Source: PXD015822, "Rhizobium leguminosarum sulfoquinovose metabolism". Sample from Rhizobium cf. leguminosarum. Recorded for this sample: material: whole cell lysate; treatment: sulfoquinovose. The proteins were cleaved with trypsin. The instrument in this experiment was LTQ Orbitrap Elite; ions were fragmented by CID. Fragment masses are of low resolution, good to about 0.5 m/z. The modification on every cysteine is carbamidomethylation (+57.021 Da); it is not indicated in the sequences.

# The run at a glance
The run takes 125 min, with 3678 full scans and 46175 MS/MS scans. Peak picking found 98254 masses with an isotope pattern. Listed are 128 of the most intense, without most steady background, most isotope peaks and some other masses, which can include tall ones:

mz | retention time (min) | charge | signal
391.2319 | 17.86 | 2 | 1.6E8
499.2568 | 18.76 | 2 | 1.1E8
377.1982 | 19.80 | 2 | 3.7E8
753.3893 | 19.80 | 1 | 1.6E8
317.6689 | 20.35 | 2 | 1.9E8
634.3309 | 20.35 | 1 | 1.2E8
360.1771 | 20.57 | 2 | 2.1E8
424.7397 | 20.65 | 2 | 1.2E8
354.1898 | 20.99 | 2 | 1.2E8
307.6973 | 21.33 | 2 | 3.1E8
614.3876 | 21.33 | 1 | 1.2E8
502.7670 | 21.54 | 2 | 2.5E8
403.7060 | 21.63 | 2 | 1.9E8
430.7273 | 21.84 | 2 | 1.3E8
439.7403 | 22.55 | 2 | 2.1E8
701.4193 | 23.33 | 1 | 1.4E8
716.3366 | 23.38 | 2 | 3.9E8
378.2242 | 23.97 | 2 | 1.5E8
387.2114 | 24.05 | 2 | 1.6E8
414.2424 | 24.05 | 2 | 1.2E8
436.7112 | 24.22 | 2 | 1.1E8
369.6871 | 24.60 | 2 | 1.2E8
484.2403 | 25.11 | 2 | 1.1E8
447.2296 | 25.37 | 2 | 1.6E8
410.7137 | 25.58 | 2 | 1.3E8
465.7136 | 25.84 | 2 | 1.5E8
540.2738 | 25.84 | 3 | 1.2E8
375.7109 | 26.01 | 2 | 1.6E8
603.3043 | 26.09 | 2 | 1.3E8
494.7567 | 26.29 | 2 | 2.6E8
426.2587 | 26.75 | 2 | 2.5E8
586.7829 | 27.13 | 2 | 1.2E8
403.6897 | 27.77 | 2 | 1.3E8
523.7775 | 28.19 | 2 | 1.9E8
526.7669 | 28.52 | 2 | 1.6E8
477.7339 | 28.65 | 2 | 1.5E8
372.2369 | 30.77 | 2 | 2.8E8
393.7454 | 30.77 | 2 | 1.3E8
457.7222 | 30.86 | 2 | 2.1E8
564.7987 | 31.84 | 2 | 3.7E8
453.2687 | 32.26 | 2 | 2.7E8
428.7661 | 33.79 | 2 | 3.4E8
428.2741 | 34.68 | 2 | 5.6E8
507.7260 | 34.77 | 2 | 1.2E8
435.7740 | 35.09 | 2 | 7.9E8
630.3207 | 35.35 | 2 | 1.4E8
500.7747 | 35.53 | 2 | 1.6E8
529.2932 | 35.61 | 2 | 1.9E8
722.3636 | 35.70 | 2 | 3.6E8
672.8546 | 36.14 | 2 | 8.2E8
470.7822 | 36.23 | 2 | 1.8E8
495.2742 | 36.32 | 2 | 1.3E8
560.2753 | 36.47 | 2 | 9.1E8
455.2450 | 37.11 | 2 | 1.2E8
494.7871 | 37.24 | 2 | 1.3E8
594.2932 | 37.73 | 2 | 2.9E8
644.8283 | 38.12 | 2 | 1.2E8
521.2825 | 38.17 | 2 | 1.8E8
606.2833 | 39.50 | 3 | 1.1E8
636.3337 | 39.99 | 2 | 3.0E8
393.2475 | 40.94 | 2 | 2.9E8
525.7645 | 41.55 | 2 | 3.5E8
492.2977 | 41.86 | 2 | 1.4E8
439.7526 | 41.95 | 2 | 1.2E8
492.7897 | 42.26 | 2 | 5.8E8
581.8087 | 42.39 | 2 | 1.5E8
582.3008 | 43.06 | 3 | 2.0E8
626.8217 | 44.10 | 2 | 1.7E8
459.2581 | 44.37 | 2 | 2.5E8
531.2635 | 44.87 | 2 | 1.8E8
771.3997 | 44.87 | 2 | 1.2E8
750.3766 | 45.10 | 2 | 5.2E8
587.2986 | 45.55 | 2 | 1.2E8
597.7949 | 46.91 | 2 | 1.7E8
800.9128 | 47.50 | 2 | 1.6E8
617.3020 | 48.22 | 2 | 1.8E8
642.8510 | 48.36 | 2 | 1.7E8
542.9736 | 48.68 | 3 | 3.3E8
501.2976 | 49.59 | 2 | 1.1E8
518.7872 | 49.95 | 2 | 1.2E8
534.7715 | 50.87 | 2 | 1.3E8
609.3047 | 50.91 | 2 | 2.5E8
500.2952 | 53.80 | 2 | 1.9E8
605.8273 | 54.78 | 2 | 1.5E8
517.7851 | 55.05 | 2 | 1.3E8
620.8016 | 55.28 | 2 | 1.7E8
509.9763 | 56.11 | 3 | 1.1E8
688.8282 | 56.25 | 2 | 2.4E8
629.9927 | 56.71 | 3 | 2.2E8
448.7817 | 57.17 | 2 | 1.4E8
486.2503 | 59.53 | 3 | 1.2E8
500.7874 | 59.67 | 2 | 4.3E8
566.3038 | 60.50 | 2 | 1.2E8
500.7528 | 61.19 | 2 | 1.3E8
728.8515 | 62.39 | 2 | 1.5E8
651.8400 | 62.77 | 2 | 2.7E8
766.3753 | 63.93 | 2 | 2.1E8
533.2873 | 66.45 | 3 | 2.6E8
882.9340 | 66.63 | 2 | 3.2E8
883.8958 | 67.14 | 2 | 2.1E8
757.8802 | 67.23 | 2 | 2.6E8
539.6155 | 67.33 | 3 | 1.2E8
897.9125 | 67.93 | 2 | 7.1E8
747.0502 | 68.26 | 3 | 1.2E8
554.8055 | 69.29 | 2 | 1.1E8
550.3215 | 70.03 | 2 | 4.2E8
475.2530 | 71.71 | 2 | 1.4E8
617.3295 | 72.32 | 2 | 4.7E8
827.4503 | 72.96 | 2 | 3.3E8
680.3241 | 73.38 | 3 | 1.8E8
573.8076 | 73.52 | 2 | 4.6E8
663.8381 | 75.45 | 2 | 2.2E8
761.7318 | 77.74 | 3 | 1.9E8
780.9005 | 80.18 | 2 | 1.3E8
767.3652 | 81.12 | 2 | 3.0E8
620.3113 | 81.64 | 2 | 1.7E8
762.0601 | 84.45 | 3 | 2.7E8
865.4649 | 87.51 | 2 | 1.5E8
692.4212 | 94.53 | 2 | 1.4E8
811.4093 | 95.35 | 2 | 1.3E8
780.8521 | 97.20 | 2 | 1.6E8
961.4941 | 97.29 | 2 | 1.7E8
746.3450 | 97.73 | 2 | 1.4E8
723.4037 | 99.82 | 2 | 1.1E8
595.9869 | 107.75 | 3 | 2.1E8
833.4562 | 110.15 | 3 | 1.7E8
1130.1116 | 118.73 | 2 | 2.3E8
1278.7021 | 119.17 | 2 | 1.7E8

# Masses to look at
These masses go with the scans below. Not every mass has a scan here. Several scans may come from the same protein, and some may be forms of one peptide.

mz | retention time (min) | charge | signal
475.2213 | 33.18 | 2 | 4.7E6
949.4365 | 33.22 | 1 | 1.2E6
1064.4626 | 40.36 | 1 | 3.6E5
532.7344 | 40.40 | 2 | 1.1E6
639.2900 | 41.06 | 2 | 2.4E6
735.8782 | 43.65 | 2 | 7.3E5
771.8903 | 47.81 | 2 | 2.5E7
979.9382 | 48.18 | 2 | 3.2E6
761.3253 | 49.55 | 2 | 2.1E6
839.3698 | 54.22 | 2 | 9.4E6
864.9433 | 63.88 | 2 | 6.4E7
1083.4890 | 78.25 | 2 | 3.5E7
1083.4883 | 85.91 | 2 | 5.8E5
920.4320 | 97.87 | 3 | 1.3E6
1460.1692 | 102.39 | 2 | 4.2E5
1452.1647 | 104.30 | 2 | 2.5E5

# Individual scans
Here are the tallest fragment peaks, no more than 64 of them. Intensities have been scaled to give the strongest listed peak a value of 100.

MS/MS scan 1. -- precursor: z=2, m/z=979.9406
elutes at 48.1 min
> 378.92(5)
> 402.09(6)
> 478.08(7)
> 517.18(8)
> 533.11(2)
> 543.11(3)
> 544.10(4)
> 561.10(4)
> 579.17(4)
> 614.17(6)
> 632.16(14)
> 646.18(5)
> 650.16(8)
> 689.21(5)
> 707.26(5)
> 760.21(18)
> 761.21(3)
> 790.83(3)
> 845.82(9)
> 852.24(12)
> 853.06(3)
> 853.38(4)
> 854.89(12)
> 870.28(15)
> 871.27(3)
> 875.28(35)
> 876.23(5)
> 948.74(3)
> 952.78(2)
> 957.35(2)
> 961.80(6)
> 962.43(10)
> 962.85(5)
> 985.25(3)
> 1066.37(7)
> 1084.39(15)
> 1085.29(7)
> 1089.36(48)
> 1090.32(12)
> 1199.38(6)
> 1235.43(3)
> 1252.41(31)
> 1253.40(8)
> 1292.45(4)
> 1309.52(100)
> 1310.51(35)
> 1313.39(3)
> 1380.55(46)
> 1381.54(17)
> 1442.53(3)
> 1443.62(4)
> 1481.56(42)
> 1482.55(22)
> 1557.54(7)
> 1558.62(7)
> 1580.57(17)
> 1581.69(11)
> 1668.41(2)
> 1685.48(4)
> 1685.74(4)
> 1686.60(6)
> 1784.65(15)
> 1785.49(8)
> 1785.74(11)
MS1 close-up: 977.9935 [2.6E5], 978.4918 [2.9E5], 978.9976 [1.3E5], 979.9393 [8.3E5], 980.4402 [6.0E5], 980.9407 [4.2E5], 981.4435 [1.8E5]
Best candidate: SYQVTAGYDVDNEDGAVR
Confidence: 0.99
Runners-up: n/a
Matched peaks: b3 378.92; y4 402.09; b4 478.08; y5 517.18; b5-H2O 561.10; b5 579.17; b6-H2O 632.16; y6 646.18; b6 650.16; b7-H2O 689.21; b7 707.26; y7 760.21; y7 13C 761.21; y15(2+) 790.83; y16-H2O(2+) 845.82; b8-H2O 852.24; b8-H2O 13C 853.06; y16(2+) 854.89; b8 870.28; b8 13C 871.27; y8 875.28; y8 13C 876.23; b9 985.25; b10-H2O 1066.37; b10 1084.39; b10 13C 1085.29; y10 1089.36; y10 13C 1090.32; b11 1199.38; y11-NH3 1235.43; y11 1252.41; y11 13C 1253.40; y12-NH3 1292.45; y12 1309.52; y12 13C 1310.51; b12 1313.39; y13 1380.55; y13 13C 1381.54; b13 1442.53; y14 1481.56; y14 13C 1482.55; b14 1557.54; b14 13C 1558.62; y15 1580.57; y15 13C 1581.69; b16 1685.74; b17 1784.65; b17 13C 1785.49

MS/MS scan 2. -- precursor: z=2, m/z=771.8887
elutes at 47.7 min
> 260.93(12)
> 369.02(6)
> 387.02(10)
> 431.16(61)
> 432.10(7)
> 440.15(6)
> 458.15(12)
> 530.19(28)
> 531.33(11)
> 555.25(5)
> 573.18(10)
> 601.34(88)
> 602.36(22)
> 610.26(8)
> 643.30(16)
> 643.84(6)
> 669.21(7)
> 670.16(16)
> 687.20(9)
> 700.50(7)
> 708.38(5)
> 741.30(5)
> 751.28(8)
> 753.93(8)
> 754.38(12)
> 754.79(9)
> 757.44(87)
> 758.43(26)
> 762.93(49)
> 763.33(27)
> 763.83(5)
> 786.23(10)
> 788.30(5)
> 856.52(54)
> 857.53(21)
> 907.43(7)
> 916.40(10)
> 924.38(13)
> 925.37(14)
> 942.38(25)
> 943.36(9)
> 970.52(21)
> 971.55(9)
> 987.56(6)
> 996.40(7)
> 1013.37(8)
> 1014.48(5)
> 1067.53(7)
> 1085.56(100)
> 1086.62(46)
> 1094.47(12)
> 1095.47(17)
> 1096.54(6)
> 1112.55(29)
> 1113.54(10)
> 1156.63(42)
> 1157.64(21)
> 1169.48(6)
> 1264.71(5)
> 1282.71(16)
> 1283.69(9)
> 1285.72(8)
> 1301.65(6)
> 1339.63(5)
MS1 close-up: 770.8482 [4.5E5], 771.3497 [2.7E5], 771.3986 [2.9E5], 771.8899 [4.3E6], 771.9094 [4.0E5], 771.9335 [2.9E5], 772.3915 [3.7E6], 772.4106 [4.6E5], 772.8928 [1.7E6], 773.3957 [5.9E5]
Best candidate: AGEEAN[+0.9840]NVGVAVGLGGK
Confidence: 0.85
Runners-up: AGEEANN[+0.9840]VGVAVGLGGK - 0.10
Matched peaks under the best match: b4-H2O 369.02; b4 387.02; y5 431.16; y5 13C 432.10; b5-H2O 440.15; b5 458.15; y6 530.19; y6 13C 531.33; b6-H2O 555.25; b6 573.18; y7 601.34; y7 13C 602.36; y14(2+) 643.30; b7-H2O 669.21; b7-NH3 670.16; b7 687.20; y8 700.50; y9 757.44; y9 13C 758.43; precursor-H2O(2+) 762.93; b8 786.23; y10 856.52; y10 13C 857.53; b10-H2O 924.38; b10-NH3 925.37; b10 942.38; b10 13C 943.36; y11 970.52; y11 13C 971.55; b11-NH3 996.40; b11 1013.37; b11 13C 1014.48; y12-H2O 1067.53; y12 1085.56; y12 13C 1086.62; b12-H2O 1094.47; b12-NH3 1095.47; b12-NH3 13C 1096.54; b12 1112.55; b12 13C 1113.54; y13 1156.63; y13 13C 1157.64; b13 1169.48; b14-H2O 1264.71; b14 1282.71; b14 13C 1283.69; y14 1285.72; b15 1339.63

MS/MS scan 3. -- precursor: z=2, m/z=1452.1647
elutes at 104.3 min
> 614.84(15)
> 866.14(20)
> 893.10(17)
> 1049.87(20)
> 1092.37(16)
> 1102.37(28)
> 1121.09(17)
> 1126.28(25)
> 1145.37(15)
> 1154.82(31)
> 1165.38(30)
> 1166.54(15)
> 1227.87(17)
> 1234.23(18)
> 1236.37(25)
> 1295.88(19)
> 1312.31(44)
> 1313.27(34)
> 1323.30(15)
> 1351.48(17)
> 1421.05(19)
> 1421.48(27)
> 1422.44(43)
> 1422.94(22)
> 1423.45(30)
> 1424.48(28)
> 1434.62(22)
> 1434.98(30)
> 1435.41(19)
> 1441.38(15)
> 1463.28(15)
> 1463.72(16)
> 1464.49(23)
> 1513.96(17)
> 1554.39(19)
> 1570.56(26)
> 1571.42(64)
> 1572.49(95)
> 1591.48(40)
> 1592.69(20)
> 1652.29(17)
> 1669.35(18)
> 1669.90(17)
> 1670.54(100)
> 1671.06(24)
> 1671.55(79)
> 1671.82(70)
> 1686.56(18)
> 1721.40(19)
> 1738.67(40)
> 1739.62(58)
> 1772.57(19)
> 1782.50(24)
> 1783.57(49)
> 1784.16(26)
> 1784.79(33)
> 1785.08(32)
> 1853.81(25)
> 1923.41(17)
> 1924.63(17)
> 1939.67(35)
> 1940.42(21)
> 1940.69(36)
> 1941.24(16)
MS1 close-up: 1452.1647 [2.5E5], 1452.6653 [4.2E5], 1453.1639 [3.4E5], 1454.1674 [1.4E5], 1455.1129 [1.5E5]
Best candidate: SDTEYGPLTGVIVMQFN[+0.9840]ADNATDQTSK
Confidence: 0.80
Runners-up: SDTEYGPLTGVIVMQFNADN[+0.9840]ATDQTSK - 0.15
Matched peaks under the best match: a11 1092.37; b11-H2O 1102.37; y22-H2O(2+) 1145.37; y22(2+) 1154.82; y11 1165.38; y11 13C 1166.54; y23(2+) 1236.37; y12 1312.31; y12 13C 1313.27; y14-NH3 1554.39; y14 1571.42; b15 1591.48; y15 1670.54; b16 1738.67; y16 1783.57; y18 1939.67

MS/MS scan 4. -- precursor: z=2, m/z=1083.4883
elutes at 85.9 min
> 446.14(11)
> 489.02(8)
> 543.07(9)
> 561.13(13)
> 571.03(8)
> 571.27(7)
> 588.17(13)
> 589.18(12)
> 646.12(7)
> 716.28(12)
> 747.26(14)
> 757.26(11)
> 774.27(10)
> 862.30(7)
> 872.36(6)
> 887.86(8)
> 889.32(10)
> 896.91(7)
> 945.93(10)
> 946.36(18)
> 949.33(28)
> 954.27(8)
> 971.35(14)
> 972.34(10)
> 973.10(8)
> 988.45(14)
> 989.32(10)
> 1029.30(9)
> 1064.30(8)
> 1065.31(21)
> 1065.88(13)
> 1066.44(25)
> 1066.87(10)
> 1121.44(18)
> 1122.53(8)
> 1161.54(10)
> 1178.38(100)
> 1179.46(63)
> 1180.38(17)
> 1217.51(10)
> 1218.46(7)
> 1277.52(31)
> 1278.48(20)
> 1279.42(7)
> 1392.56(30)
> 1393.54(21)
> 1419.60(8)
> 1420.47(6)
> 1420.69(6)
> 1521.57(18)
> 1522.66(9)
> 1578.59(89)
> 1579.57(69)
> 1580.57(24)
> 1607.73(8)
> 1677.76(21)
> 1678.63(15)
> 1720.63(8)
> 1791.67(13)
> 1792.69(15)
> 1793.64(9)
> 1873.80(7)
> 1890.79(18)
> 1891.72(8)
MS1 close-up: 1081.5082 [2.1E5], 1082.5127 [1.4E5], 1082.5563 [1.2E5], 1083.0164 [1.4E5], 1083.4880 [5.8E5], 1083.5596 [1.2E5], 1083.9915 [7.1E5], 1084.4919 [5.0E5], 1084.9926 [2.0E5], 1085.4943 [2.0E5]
Best candidate: FQVNVGEDVGGDSDWDAVTR
Confidence: 0.99
Runners-up: n/a
Matched peaks: y4 446.14; y5 or y10(2+) 561.13; b5-NH3 571.27; b5 588.17; y6 747.26; b7-NH3 757.26; b7 774.27; y7 862.30; b8-NH3 872.36; b8 889.32; y18(2+) 946.36; y8 949.33; b9-NH3 971.35; b9-NH3 13C 972.34; b9 988.45; b9 13C 989.32; y9 1064.30; y10 1121.44; y10 13C 1122.53; y11 1178.38; y11 13C 1179.46; b12 1217.51; b12 13C 1218.46; y12 1277.52; y12 13C 1278.48; y13 1392.56; y13 13C 1393.54; b14 1419.60; b14 13C 1420.47; y14 1521.57; y14 13C 1522.66; y15 1578.59; y15 13C 1579.57; y16 1677.76; y16 13C 1678.63; b16 1720.63; y17 or b17 1791.67; y18 1890.79; y18 13C 1891.72

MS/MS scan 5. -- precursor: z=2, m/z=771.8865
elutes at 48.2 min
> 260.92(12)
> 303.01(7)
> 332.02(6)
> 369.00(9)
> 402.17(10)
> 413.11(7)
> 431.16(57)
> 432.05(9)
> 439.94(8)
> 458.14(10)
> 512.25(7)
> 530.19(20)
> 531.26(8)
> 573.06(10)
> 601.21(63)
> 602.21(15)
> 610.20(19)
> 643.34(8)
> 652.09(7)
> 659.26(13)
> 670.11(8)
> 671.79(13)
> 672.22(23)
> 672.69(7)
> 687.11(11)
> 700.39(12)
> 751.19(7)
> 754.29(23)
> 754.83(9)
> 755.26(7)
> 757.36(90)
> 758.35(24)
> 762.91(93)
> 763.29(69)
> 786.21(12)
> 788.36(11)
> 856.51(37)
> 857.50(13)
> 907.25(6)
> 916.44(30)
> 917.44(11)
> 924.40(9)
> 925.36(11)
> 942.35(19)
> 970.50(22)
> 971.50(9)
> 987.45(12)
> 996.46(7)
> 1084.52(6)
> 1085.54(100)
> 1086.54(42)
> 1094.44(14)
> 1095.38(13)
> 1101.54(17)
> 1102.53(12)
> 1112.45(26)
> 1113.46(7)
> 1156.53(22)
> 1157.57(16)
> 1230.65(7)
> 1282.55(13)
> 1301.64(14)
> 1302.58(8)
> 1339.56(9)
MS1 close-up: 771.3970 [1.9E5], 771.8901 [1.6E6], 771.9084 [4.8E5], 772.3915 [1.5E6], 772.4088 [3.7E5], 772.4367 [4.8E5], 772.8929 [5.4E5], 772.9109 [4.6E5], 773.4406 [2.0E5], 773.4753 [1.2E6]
The same precursor as scan 2. Recurring here: that scan's y7, y8, y9, y10, y11, y12, y13 and y14(2+).
Best candidate: AGEEAN[+0.9840]NVGVAVGLGGK
Confidence: 0.70
Runners-up: AGEEANN[+0.9840]VGVAVGLGGK - 0.15
Matched peaks under the best match: b4-H2O 369.00; y5-H2O 413.11; y5 431.16; y5 13C 432.05; b5 458.14; y6-H2O 512.25; y6 530.19; y6 13C 531.26; b6 573.06; y7 601.21; y7 13C 602.21; y14(2+) 643.34; a7 659.26; b7-NH3 670.11; b7 687.11; y8 700.39; y9 757.36; y9 13C 758.35; precursor-H2O(2+) 762.91; b8 786.21; y10 856.51; y10 13C 857.50; b10-H2O 924.40; b10-NH3 925.36; b10 942.35; y11 970.50; y11 13C 971.50; b11-NH3 996.46; a12 1084.52; y12 1085.54; y12 13C 1086.54; b12-H2O 1094.44; b12 1112.45; b12 13C 1113.46; y13 1156.53; y13 13C 1157.57; b14 1282.55; b15 1339.56

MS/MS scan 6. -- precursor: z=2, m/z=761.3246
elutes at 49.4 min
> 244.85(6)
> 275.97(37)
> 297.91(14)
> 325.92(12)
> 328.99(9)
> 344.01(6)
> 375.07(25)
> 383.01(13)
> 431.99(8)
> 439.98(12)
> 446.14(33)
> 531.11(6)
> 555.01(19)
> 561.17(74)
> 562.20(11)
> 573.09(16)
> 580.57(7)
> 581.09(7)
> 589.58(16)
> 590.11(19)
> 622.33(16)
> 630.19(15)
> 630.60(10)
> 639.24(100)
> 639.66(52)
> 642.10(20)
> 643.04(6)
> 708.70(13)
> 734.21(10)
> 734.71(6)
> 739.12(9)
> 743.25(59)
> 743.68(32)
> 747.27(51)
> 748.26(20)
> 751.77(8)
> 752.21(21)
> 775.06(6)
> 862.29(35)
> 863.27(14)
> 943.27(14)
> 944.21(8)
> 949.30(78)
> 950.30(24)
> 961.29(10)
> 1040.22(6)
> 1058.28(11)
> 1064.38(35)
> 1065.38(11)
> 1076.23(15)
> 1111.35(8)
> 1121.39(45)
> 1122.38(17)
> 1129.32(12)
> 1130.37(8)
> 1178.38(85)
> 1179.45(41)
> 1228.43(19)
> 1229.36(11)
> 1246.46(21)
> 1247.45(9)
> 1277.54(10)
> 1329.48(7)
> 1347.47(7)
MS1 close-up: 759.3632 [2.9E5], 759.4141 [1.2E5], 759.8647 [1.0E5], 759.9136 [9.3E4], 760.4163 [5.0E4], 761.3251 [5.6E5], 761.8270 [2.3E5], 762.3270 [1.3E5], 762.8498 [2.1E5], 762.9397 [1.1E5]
Against scan 4, this peptide measures about 644.33 Da lighter. The peaks in common include scan 4's y4, y6, y7, y8, y9, y10, y11 and y12. Moved by the same mass: that scan's b8 to 244.85 (b2 here), b9 to 344.01 (b3 here), b12 to 573.09 (b6 here), b14 to 775.06 (b8 here), b16 to 1076.23 (b10 here).
Best candidate: EDVGGDSDWDAVTR
Confidence: 0.99
Runners-up: n/a
Matched peaks: b2 244.85; y2 275.97; b3 344.01; y3 375.07; b4-H2O 383.01; b5-H2O 439.98; y4 446.14; b6-H2O 555.01; y5 561.17; y5 13C 562.20; b6 573.09; y11-H2O(2+) 580.57; y11(2+) 590.11; y12-H2O(2+) 630.19; y12(2+) 639.24; b7-H2O 642.10; b7-H2O 13C 643.04; y6 747.27; y6 13C 748.26; precursor-H2O(2+) 752.21; b8 775.06; y7 862.29; y7 13C 863.27; b9-H2O 943.27; b9-H2O 13C 944.21; y8 949.30; y8 13C 950.30; b9 961.29; b10-H2O 1058.28; y9 1064.38; y9 13C 1065.38; b10 1076.23; y10 1121.39; y10 13C 1122.38; b11-H2O 1129.32; b11-H2O 13C 1130.37; y11 1178.38; y11 13C 1179.45; b12-H2O 1228.43; b12-H2O 13C 1229.36; b12 1246.46; b12 13C 1247.45; y12 1277.54; b13-H2O 1329.48; b13 1347.47

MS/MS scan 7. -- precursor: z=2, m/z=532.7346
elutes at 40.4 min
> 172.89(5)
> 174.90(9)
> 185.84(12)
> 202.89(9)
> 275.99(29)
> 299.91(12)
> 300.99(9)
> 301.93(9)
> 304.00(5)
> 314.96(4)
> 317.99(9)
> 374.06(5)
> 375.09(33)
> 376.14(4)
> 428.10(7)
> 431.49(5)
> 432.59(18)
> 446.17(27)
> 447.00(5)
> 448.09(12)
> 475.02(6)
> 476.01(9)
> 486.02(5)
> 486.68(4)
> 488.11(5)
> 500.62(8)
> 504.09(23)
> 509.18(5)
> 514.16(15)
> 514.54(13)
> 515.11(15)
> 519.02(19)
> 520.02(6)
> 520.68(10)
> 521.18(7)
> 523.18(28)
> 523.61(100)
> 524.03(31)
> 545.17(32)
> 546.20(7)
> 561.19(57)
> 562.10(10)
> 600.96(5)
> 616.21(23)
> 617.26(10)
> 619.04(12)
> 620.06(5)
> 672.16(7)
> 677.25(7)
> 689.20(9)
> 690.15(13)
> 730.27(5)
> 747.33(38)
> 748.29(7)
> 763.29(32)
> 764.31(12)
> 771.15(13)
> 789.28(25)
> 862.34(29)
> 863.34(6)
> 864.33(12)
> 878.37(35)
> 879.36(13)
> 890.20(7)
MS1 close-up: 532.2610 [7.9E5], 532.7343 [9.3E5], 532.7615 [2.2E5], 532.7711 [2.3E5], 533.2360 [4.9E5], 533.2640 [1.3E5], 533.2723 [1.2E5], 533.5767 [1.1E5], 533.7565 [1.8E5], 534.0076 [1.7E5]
Compared with scan 6, this peptide measures about 457.18 Da lighter. The peaks in common include scan 6's y2, y3, y4, y5, y6 and y7. Shifted by that mass: scan 6's b8 to 317.99 (b3 here), b9 to 504.09 (b4 here), b10 to 619.04 (b5 here), b12 to 789.28 (b7 here), b13 to 890.20 (b8 here).
Best candidate: DSDWDAVTR
Confidence: 0.99
Runners-up: n/a
Matched peaks: a2 or y1 174.90; b2 202.89; y2 275.99; b3-H2O 299.91; b3 317.99; y6(2+) 374.06; y3 375.09; y3 13C 376.14; y4-H2O 428.10; y4 446.17; y4 13C 447.00; b4-H2O 486.02; b4 504.09; precursor-H2O(2+) 523.61; y5 561.19; y5 13C 562.10; b5 619.04; b5 13C 620.06; b6-H2O 672.16; b6 690.15; y6-NH3 730.27; y6 747.33; y6 13C 748.29; b7-H2O 771.15; b7 789.28; y7 862.34; y7 13C 863.34; b8 890.20

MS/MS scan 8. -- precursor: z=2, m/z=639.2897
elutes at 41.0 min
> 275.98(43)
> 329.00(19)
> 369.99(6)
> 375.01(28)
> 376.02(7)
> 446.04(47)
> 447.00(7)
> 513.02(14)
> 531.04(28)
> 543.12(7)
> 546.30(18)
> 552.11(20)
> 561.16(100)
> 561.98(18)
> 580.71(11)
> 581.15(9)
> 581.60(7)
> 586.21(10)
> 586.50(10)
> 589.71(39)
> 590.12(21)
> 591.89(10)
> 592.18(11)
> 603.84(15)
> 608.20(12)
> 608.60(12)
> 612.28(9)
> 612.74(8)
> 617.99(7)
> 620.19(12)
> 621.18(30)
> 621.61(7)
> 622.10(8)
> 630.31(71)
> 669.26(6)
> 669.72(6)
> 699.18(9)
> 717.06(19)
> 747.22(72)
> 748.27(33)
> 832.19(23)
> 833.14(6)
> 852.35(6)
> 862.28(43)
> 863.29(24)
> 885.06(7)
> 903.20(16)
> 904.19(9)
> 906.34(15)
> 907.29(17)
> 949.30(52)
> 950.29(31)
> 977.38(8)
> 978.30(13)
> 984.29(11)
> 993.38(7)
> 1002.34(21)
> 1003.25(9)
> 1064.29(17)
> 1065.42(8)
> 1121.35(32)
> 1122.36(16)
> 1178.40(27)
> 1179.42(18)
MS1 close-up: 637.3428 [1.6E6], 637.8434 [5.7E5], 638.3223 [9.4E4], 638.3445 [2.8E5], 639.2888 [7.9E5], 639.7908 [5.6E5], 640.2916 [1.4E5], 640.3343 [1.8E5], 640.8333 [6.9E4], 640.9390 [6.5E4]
Compared with scan 7, the neutral mass is about 213.11 Da heavier. Shared peaks include scan 7's y2, y3, y4, y5, y6 and y7. Moved by the same mass: that scan's b3 to 531.04 (b6 here), b4 to 717.06 (b7 here), b5 to 832.19 (b8 here), b6 to 903.20 (b9 here), b7 to 1002.34 (b10 here).
Best candidate: VGGDSDWDAVTR
Confidence: 0.99
Runners-up: n/a
Matched peaks: y2 275.98; b4 329.00; y3 375.01; y3 13C 376.02; y4 446.04; y4 13C 447.00; b6-H2O 513.02; b6 531.04; y5-H2O 543.12; y5 561.16; y5 13C 561.98; y11(2+) 589.71; precursor-H2O(2+) 630.31; b7-H2O 699.18; b7 717.06; y6 747.22; y6 13C 748.27; b8 832.19; b8 13C 833.14; y7 862.28; y7 13C 863.29; b9-H2O 885.06; b9 903.20; b9 13C 904.19; y8 949.30; y8 13C 950.29; b10-H2O 984.29; b10 1002.34; b10 13C 1003.25; y9 1064.29; y9 13C 1065.42; y10 1121.35; y10 13C 1122.36; y11 1178.40; y11 13C 1179.42

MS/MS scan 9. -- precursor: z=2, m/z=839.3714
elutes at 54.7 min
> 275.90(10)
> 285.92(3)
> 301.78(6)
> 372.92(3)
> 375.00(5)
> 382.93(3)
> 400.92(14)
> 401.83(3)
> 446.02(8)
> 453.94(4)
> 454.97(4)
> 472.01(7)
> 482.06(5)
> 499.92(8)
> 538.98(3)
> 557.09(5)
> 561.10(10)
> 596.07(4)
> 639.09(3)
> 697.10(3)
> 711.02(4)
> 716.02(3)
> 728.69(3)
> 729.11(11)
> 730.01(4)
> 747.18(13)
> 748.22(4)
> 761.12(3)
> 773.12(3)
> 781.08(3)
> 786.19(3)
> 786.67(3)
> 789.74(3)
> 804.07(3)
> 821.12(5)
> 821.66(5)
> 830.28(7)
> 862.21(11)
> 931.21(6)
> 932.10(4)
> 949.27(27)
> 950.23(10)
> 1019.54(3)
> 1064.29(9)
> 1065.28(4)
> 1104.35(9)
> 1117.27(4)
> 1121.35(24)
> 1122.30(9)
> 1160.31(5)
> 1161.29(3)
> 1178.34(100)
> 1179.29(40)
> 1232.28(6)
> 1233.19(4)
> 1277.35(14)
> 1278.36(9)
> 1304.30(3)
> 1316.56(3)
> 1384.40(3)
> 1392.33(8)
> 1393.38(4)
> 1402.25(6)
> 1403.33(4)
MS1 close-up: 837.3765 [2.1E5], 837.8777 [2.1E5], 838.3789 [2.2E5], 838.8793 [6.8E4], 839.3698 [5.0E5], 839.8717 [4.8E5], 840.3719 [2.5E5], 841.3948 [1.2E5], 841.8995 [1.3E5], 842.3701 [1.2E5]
Against scan 6, the neutral mass is about 156.09 Da heavier. Shared peaks include that scan's y6, y7, y8, y9, y10, y11, y12 and y12(2+). Shifted by that mass: scan 6's b2 to 400.92 (b4 here), b3 to 499.92 (b5 here), b6 to 729.11 (b8 here), b9 to 1117.27 (b11 here), b10 to 1232.28 (b12 here).
Best candidate: VGEDVGGDSDWDAVTR
Confidence: 0.99
Runners-up: n/a
Matched peaks: y2 275.90; b3 285.92; a4 372.92; y3 375.00; b4-H2O 382.93; b4 400.92; b4 13C 401.83; y4 446.02; a5 472.01; b5-H2O 482.06; b5 499.92; b6-H2O 538.98; b6 557.09; y5 561.10; b7-H2O 596.07; y12(2+) 639.09; b8-H2O 711.02; b8 729.11; b8 13C 730.01; y6 747.18; y6 13C 748.22; y14(2+) 761.12; y15(2+) 789.74; precursor-H2O(2+) 830.28; y7 862.21; y8 949.27; y8 13C 950.23; y9 1064.29; y9 13C 1065.28; y10-NH3 1104.35; b11 1117.27; y10 1121.35; y10 13C 1122.30; y11-H2O 1160.31; y11 1178.34; y11 13C 1179.29; b12 1232.28; b12 13C 1233.19; y12 1277.35; y12 13C 1278.36; b14-H2O 1384.40; y13 1392.33; y13 13C 1393.38; b14 1402.25; b14 13C 1403.33

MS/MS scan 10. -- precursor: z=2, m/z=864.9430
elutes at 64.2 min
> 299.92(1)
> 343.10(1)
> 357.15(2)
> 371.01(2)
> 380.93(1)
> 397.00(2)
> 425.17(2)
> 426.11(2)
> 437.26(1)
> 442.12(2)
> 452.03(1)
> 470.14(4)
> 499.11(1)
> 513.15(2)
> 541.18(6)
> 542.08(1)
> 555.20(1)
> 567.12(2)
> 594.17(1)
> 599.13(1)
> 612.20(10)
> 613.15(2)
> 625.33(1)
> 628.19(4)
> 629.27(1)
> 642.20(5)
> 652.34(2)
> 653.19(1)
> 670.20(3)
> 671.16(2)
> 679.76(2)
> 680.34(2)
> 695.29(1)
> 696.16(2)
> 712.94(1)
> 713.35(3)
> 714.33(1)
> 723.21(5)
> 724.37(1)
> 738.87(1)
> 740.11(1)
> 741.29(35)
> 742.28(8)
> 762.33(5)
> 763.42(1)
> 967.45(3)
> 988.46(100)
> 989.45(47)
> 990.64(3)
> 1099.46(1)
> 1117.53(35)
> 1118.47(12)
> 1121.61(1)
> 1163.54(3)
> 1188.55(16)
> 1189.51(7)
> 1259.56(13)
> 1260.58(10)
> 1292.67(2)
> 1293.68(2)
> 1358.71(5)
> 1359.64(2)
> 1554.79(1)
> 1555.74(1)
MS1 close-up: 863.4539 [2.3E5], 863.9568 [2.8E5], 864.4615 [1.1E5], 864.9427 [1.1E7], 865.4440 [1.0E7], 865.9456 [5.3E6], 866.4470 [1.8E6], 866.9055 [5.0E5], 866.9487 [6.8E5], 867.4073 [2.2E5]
Best candidate: ADAIVAAEPEPVEYVR
Confidence: 0.99
Runners-up: n/a
Matched peaks: b4 371.01; b5 470.14; a6 513.15; b6 541.18; b6 13C 542.08; b7 612.20; b7 13C 613.15; a8 713.35; b8-H2O 723.21; b8-H2O 13C 724.37; b8 741.29; b8 13C 742.28; y6 762.33; y6 13C 763.42; b10 967.45; y8 988.46; y8 13C 989.45; y9 1117.53; y9 13C 1118.47; b12 1163.54; y10 1188.55; y10 13C 1189.51; y11 1259.56; y11 13C 1260.58; b13 1292.67; b13 13C 1293.68; y12 1358.71; y12 13C 1359.64

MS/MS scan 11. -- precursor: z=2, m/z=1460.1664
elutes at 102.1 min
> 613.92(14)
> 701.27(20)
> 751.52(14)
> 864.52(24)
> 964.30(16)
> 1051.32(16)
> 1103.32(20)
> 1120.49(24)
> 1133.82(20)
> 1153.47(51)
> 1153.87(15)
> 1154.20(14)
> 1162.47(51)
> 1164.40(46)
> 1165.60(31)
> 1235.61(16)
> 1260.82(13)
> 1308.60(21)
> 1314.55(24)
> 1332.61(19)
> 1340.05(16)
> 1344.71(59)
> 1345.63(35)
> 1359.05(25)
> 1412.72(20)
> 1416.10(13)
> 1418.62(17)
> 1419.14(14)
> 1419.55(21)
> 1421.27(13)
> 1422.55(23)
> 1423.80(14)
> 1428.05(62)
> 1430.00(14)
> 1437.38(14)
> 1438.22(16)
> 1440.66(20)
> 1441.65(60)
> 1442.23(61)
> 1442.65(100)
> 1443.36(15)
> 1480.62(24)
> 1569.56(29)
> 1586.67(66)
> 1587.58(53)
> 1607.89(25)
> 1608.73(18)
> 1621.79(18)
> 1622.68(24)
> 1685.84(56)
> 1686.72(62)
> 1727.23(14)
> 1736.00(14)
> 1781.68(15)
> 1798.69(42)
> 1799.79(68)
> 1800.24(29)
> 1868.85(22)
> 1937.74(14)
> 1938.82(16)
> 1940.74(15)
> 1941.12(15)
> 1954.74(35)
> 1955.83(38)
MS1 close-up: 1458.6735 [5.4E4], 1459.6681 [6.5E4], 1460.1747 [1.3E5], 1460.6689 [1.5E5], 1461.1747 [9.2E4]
Best candidate: SDTEYGPLTGVIVM[+15.9949]QFNADN[+0.9840]ATDQTSK
Confidence: 0.30
Runners-up: SDTEYGPLTGVIVM[+15.9949]Q[+0.9840]FNADNATDQTSK - 0.25; SDTEYGPLTGVIVM[+15.9949]QFN[+0.9840]ADNATDQTSK - 0.20; SDTEYGPLTGVIVM[+15.9949]QFNADNATDQ[+0.9840]TSK - 0.10
Matched peaks under the best match: b9 964.30; y10 1051.32; b11 1120.49; y22(2+) 1162.47; y24(2+) 1308.60; b13-H2O 1314.55; b13 1332.61; y25(2+) 1359.05; y13-H2O 1422.55; y13 1440.66; y14-H2O 1569.56; b15 1607.89; b15 13C 1608.73; y15 1686.72; y16 1799.79; b17 1868.85

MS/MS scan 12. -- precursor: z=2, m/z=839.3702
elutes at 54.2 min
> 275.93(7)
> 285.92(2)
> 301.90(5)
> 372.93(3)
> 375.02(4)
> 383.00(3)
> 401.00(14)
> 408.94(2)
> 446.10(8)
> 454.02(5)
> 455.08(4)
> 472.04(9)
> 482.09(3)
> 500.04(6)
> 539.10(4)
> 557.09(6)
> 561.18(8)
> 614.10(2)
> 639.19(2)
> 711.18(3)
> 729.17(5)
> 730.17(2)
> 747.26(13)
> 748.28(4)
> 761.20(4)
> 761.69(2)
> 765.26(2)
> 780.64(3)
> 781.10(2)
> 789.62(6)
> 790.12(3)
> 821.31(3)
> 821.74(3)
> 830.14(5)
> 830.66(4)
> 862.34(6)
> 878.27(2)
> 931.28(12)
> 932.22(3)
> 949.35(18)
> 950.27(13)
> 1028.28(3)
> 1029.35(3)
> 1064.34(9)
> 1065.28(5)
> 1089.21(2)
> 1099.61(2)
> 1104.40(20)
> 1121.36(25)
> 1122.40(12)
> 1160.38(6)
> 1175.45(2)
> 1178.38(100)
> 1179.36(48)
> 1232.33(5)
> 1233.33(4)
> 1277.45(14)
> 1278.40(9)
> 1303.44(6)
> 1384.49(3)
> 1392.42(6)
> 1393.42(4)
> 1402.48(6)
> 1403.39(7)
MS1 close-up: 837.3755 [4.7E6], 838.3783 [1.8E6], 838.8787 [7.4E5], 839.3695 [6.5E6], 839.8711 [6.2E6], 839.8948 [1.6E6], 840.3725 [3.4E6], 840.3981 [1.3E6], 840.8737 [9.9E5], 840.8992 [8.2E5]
Same precursor as scan 9. Shared peaks include scan 9's y8, y9, y10, y11, y12, y12(2+), y13 and y14(2+).
Best candidate: VGEDVGGDSDWDAVTR
Confidence: 0.99
Runners-up: n/a
Matched peaks: y2 275.93; b3 285.92; y3 375.02; b4-H2O 383.00; b4 401.00; y4 446.10; a5 472.04; b5-H2O 482.09; b5 500.04; b6-H2O 539.10; b6 557.09; y5 561.18; b7 614.10; y12(2+) 639.19; b8-H2O 711.18; b8 729.17; y6 747.26; y6 13C 748.28; y14(2+) 761.20; y7 862.34; b10 931.28; y8 949.35; y8 13C 950.27; y9 1064.34; y9 13C 1065.28; y10-NH3 1104.40; y10 1121.36; y10 13C 1122.40; y11-H2O 1160.38; y11 1178.38; y11 13C 1179.36; b12 1232.33; b12 13C 1233.33; y12 1277.45; y12 13C 1278.40; b13 1303.44; b14-H2O 1384.49; y13 1392.42; y13 13C 1393.42; b14 1402.48

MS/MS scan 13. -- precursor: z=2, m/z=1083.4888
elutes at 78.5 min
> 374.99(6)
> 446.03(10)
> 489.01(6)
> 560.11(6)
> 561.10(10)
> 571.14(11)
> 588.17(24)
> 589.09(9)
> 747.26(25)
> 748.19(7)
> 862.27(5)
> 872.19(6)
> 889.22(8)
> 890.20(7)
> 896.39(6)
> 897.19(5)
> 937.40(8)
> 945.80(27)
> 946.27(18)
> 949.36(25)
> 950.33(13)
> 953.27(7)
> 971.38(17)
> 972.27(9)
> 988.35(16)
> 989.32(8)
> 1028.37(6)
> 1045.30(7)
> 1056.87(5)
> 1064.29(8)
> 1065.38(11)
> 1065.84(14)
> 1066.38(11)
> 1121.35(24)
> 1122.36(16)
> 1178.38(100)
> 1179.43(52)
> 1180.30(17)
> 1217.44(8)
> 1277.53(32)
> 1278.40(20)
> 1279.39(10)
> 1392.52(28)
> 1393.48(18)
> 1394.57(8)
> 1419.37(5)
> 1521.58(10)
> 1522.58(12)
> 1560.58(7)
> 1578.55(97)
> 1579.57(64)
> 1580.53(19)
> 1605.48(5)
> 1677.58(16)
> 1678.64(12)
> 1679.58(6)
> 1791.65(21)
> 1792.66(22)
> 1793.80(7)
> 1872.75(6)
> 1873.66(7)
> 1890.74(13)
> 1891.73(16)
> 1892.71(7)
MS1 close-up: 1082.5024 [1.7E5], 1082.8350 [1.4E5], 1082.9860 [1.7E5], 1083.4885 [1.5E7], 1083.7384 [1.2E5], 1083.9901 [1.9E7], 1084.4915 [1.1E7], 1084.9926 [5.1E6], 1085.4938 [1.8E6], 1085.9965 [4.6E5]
Same precursor as scan 4, but 7 min earlier. Shared peaks include scan 4's y9, y10, y11, y12, y13, y14, y15 and y16.
Best candidate: FQVNVGEDVGGDSDWDAVTR
Confidence: 0.99
Runners-up: n/a
Matched peaks: y4 446.03; b4 489.01; a5 560.11; y5 or y10(2+) 561.10; b5-NH3 571.14; b5 588.17; b5 13C 589.09; y6 747.26; y6 13C 748.19; y7 862.27; b8-NH3 872.19; b8 889.22; y17(2+) 896.39; y18(2+) 945.80; y8 949.36; y8 13C 950.33; b9-NH3 971.38; b9-NH3 13C 972.27; b9 988.35; b9 13C 989.32; b10-NH3 1028.37; b10 1045.30; y9 1064.29; y10 1121.35; y10 13C 1122.36; y11 1178.38; y11 13C 1179.43; b12 1217.44; y12 1277.53; y12 13C 1278.40; y13 1392.52; y13 13C 1393.48; b14 1419.37; y14 1521.58; y14 13C 1522.58; y15-H2O 1560.58; y15 1578.55; y15 13C 1579.57; b15 1605.48; y16 1677.58; y16 13C 1678.64; y17 or b17 1791.65; y18 or b18 1890.74

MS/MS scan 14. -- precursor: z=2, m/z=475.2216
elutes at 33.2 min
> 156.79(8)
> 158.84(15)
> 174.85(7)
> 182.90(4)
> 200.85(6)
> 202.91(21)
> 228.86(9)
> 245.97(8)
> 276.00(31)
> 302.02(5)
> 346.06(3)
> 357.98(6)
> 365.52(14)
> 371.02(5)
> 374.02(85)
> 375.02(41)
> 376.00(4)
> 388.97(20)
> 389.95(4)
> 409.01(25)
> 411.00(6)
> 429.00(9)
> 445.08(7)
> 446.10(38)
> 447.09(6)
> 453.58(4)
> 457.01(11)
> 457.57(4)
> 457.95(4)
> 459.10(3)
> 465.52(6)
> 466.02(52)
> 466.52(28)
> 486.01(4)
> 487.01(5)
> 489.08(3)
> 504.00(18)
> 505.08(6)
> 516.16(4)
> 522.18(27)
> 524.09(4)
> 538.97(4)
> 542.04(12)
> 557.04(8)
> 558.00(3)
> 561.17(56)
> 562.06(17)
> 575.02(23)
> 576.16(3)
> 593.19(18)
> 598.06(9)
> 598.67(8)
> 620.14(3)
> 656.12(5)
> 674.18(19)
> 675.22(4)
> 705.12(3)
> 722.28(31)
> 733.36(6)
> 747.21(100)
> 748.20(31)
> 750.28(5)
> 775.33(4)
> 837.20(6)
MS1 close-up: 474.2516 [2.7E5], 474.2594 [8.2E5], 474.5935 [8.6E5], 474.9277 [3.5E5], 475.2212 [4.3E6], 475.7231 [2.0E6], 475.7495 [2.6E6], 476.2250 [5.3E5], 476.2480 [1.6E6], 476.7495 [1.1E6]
Relative to scan 7, this peptide measures about 115.03 Da lighter. Recurring here: that scan's y2, y4, y5, y6 and y6(2+). Moved by the same mass: that scan's b3 to 202.91 (b2 here), b4 to 388.97 (b3 here), b5 to 504.00 (b4 here), b6 to 575.02 (b5 here), b7 to 674.18 (b6 here).
Best candidate: SDWDAVTR
Confidence: 0.99
Runners-up: n/a
Matched peaks: imm W 158.84; b2 202.91; y2 276.00; y3-NH3 357.98; b3-H2O 371.02; y6(2+) 374.02; b3 388.97; b3 13C 389.95; y4-NH3 429.00; y4 446.10; y4 13C 447.09; precursor-H2O(2+) 466.02; b4-H2O 486.01; b4 504.00; b4 13C 505.08; b5-H2O 557.04; b5-H2O 13C 558.00; y5 561.17; y5 13C 562.06; b5 575.02; b5 13C 576.16; b6-H2O 656.12; b6 674.18; b6 13C 675.22; y6 747.21; y6 13C 748.20

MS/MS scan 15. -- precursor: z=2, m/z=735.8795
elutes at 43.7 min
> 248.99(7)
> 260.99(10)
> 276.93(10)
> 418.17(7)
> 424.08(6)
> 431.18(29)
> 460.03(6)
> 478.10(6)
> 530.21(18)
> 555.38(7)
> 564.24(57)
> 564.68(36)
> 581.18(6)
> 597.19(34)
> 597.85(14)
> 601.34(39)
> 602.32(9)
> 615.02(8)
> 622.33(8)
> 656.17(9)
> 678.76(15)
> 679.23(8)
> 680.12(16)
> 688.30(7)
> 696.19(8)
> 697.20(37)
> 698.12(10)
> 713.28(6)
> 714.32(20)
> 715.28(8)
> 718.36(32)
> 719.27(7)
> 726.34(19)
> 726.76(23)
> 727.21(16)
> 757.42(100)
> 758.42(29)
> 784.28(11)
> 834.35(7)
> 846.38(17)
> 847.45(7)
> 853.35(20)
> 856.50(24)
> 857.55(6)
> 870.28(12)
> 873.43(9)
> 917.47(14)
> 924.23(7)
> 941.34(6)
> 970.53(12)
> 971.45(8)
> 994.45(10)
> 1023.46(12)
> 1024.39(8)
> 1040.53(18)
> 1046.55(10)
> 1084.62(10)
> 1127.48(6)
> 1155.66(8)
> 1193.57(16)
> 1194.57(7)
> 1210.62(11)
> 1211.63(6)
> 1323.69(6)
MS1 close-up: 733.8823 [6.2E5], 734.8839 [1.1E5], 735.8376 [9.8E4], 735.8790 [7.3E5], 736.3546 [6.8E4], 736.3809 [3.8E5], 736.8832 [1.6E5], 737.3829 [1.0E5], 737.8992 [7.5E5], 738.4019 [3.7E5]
Compared with scan 2, this peptide measures about 72.02 Da lighter. Shared peaks include that scan's y5, y6, y7, y9, y10 and y11. Shifted by that mass: scan 2's b8 to 714.32 (b7 here), b10 to 870.28 (b9 here), b11 to 941.34 (b10 here), b12 to 1040.53 (b11 here), b14 to 1210.62 (b13 here).
Best candidate: GEEANNVGVAVGLGGK
Confidence: 0.99
Runners-up: n/a
Matched peaks: y3 260.99; y5 431.18; y6 530.21; b6-H2O 597.19; y7 601.34; y7 13C 602.32; b7-H2O 696.19; b7-NH3 697.20; b7-NH3 13C 698.12; b7 714.32; b7 13C 715.28; precursor-H2O(2+) 726.76; y9 757.42; y9 13C 758.42; b9-NH3 853.35; y10 856.50; y10 13C 857.55; b9 870.28; b10-NH3 924.23; b10 941.34; y11 970.53; y11 13C 971.45; b11-NH3 1023.46; b11-NH3 13C 1024.39; b11 1040.53; y12 1084.62; y13 1155.66; b13-NH3 1193.57; b13-NH3 13C 1194.57; b13 1210.62; b13 13C 1211.63

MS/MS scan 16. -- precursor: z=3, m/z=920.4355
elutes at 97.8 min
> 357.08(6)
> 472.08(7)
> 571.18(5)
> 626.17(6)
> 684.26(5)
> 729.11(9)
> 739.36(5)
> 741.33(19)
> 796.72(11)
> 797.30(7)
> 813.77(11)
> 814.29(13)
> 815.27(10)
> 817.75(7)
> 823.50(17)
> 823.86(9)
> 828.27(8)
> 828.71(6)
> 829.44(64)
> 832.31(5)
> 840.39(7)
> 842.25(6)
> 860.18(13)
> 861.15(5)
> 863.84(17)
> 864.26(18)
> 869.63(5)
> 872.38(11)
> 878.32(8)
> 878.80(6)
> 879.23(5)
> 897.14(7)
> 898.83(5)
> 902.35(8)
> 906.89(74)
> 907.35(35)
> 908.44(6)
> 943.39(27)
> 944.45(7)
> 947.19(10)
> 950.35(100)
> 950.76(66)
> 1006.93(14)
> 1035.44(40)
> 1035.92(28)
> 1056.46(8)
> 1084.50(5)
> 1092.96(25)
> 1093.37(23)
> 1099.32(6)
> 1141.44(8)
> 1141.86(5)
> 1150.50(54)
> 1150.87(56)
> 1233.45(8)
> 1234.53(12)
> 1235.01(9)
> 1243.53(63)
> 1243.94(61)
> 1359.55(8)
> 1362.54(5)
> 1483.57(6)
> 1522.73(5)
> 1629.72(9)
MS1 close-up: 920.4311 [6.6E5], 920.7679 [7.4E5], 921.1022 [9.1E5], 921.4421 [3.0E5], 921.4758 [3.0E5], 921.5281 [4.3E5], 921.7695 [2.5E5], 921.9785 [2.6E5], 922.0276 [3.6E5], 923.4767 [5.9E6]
Best candidate: SWWDDGLSGETDDIGSVVTLHNSIR
Confidence: 0.50
Runners-up: SWWDDGLSGETDDIGSVVTLHNSLR - 0.50
Matched peaks under the best match: y3-H2O 357.08; y5 626.17; y21(3+) or b6-H2O 729.11; y6 739.36; y15(2+) 814.29; b15(2+) 817.75; y7-NH3 or y23-H2O(3+) 823.50; y23(3+) 829.44; a7 832.31; y7 840.39; b7-H2O 842.25; b7 860.18; b7 13C 861.15; y16-H2O(2+) 869.63; y16(2+) 878.32; b17-H2O(2+) or b17-NH3(2+) 902.35; y17(2+) 906.89; b8 947.19; y18(2+) 950.35; y19(2+) 1006.93; y20(2+) 1035.44; y21(2+) 1092.96; y22(2+) 1150.87; b11 1234.53; y23(2+) 1243.53

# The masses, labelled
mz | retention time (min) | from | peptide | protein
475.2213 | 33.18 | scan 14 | SDWDAVTR | Porin (A0A7Y2R9J2)
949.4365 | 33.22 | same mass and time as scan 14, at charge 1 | SDWDAVTR | Porin (A0A7Y2R9J2)
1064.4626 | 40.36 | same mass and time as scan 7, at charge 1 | DSDWDAVTR | Porin (A0A7Y2R9J2)
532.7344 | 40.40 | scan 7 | DSDWDAVTR | Porin (A0A7Y2R9J2)
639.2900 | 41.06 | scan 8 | VGGDSDWDAVTR | Porin (A0A7Y2R9J2)
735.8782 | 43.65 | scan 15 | GEEANNVGVAVGLGGK | a variant or close relative of Porin (A0A7Y2R9J2)
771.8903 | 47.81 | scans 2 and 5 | AGEEAN[+0.9840]NVGVAVGLGGK (site uncertain) | a variant or close relative of Porin (A0A7Y2R9J2)
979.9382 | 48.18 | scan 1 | SYQVTAGYDVDNEDGAVR | a variant or close relative of Porin (A0A7Y2R9J2)
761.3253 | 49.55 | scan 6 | EDVGGDSDWDAVTR | Porin (A0A7Y2R9J2)
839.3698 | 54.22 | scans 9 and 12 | VGEDVGGDSDWDAVTR | Porin (A0A7Y2R9J2)
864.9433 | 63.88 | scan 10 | ADAIVAAEPEPVEYVR | Porin (A0A7Y2R9J2)
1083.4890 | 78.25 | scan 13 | FQVNVGEDVGGDSDWDAVTR | Porin (A0A7Y2R9J2)
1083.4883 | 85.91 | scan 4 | FQVNVGEDVGGDSDWDAVTR | Porin (A0A7Y2R9J2)
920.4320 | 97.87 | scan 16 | SWWDDGLSGETDDIGSVVTLHNSIR (I or L uncertain) | a variant or close relative of Porin (A0A7Y2R9J2)
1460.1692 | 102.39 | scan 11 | SDTEYGPLTGVIVM[+15.9949]QFNADN[+0.9840]ATDQTSK (site uncertain) | a variant or close relative of Porin (A0A7Y2R9J2)
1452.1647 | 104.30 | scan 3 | SDTEYGPLTGVIVMQFN[+0.9840]ADNATDQTSK (site uncertain) | a variant or close relative of Porin (A0A7Y2R9J2)

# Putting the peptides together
- Scans 1, 2, 3, 4, 5, 6, 7, 8, 9, 10, 11, 12, 13, 14, 15 and 16: 12 peptides of Porin (HLI17_25835, A0A7Y2R9J2, Rhizobium laguerreae) or of its close relatives.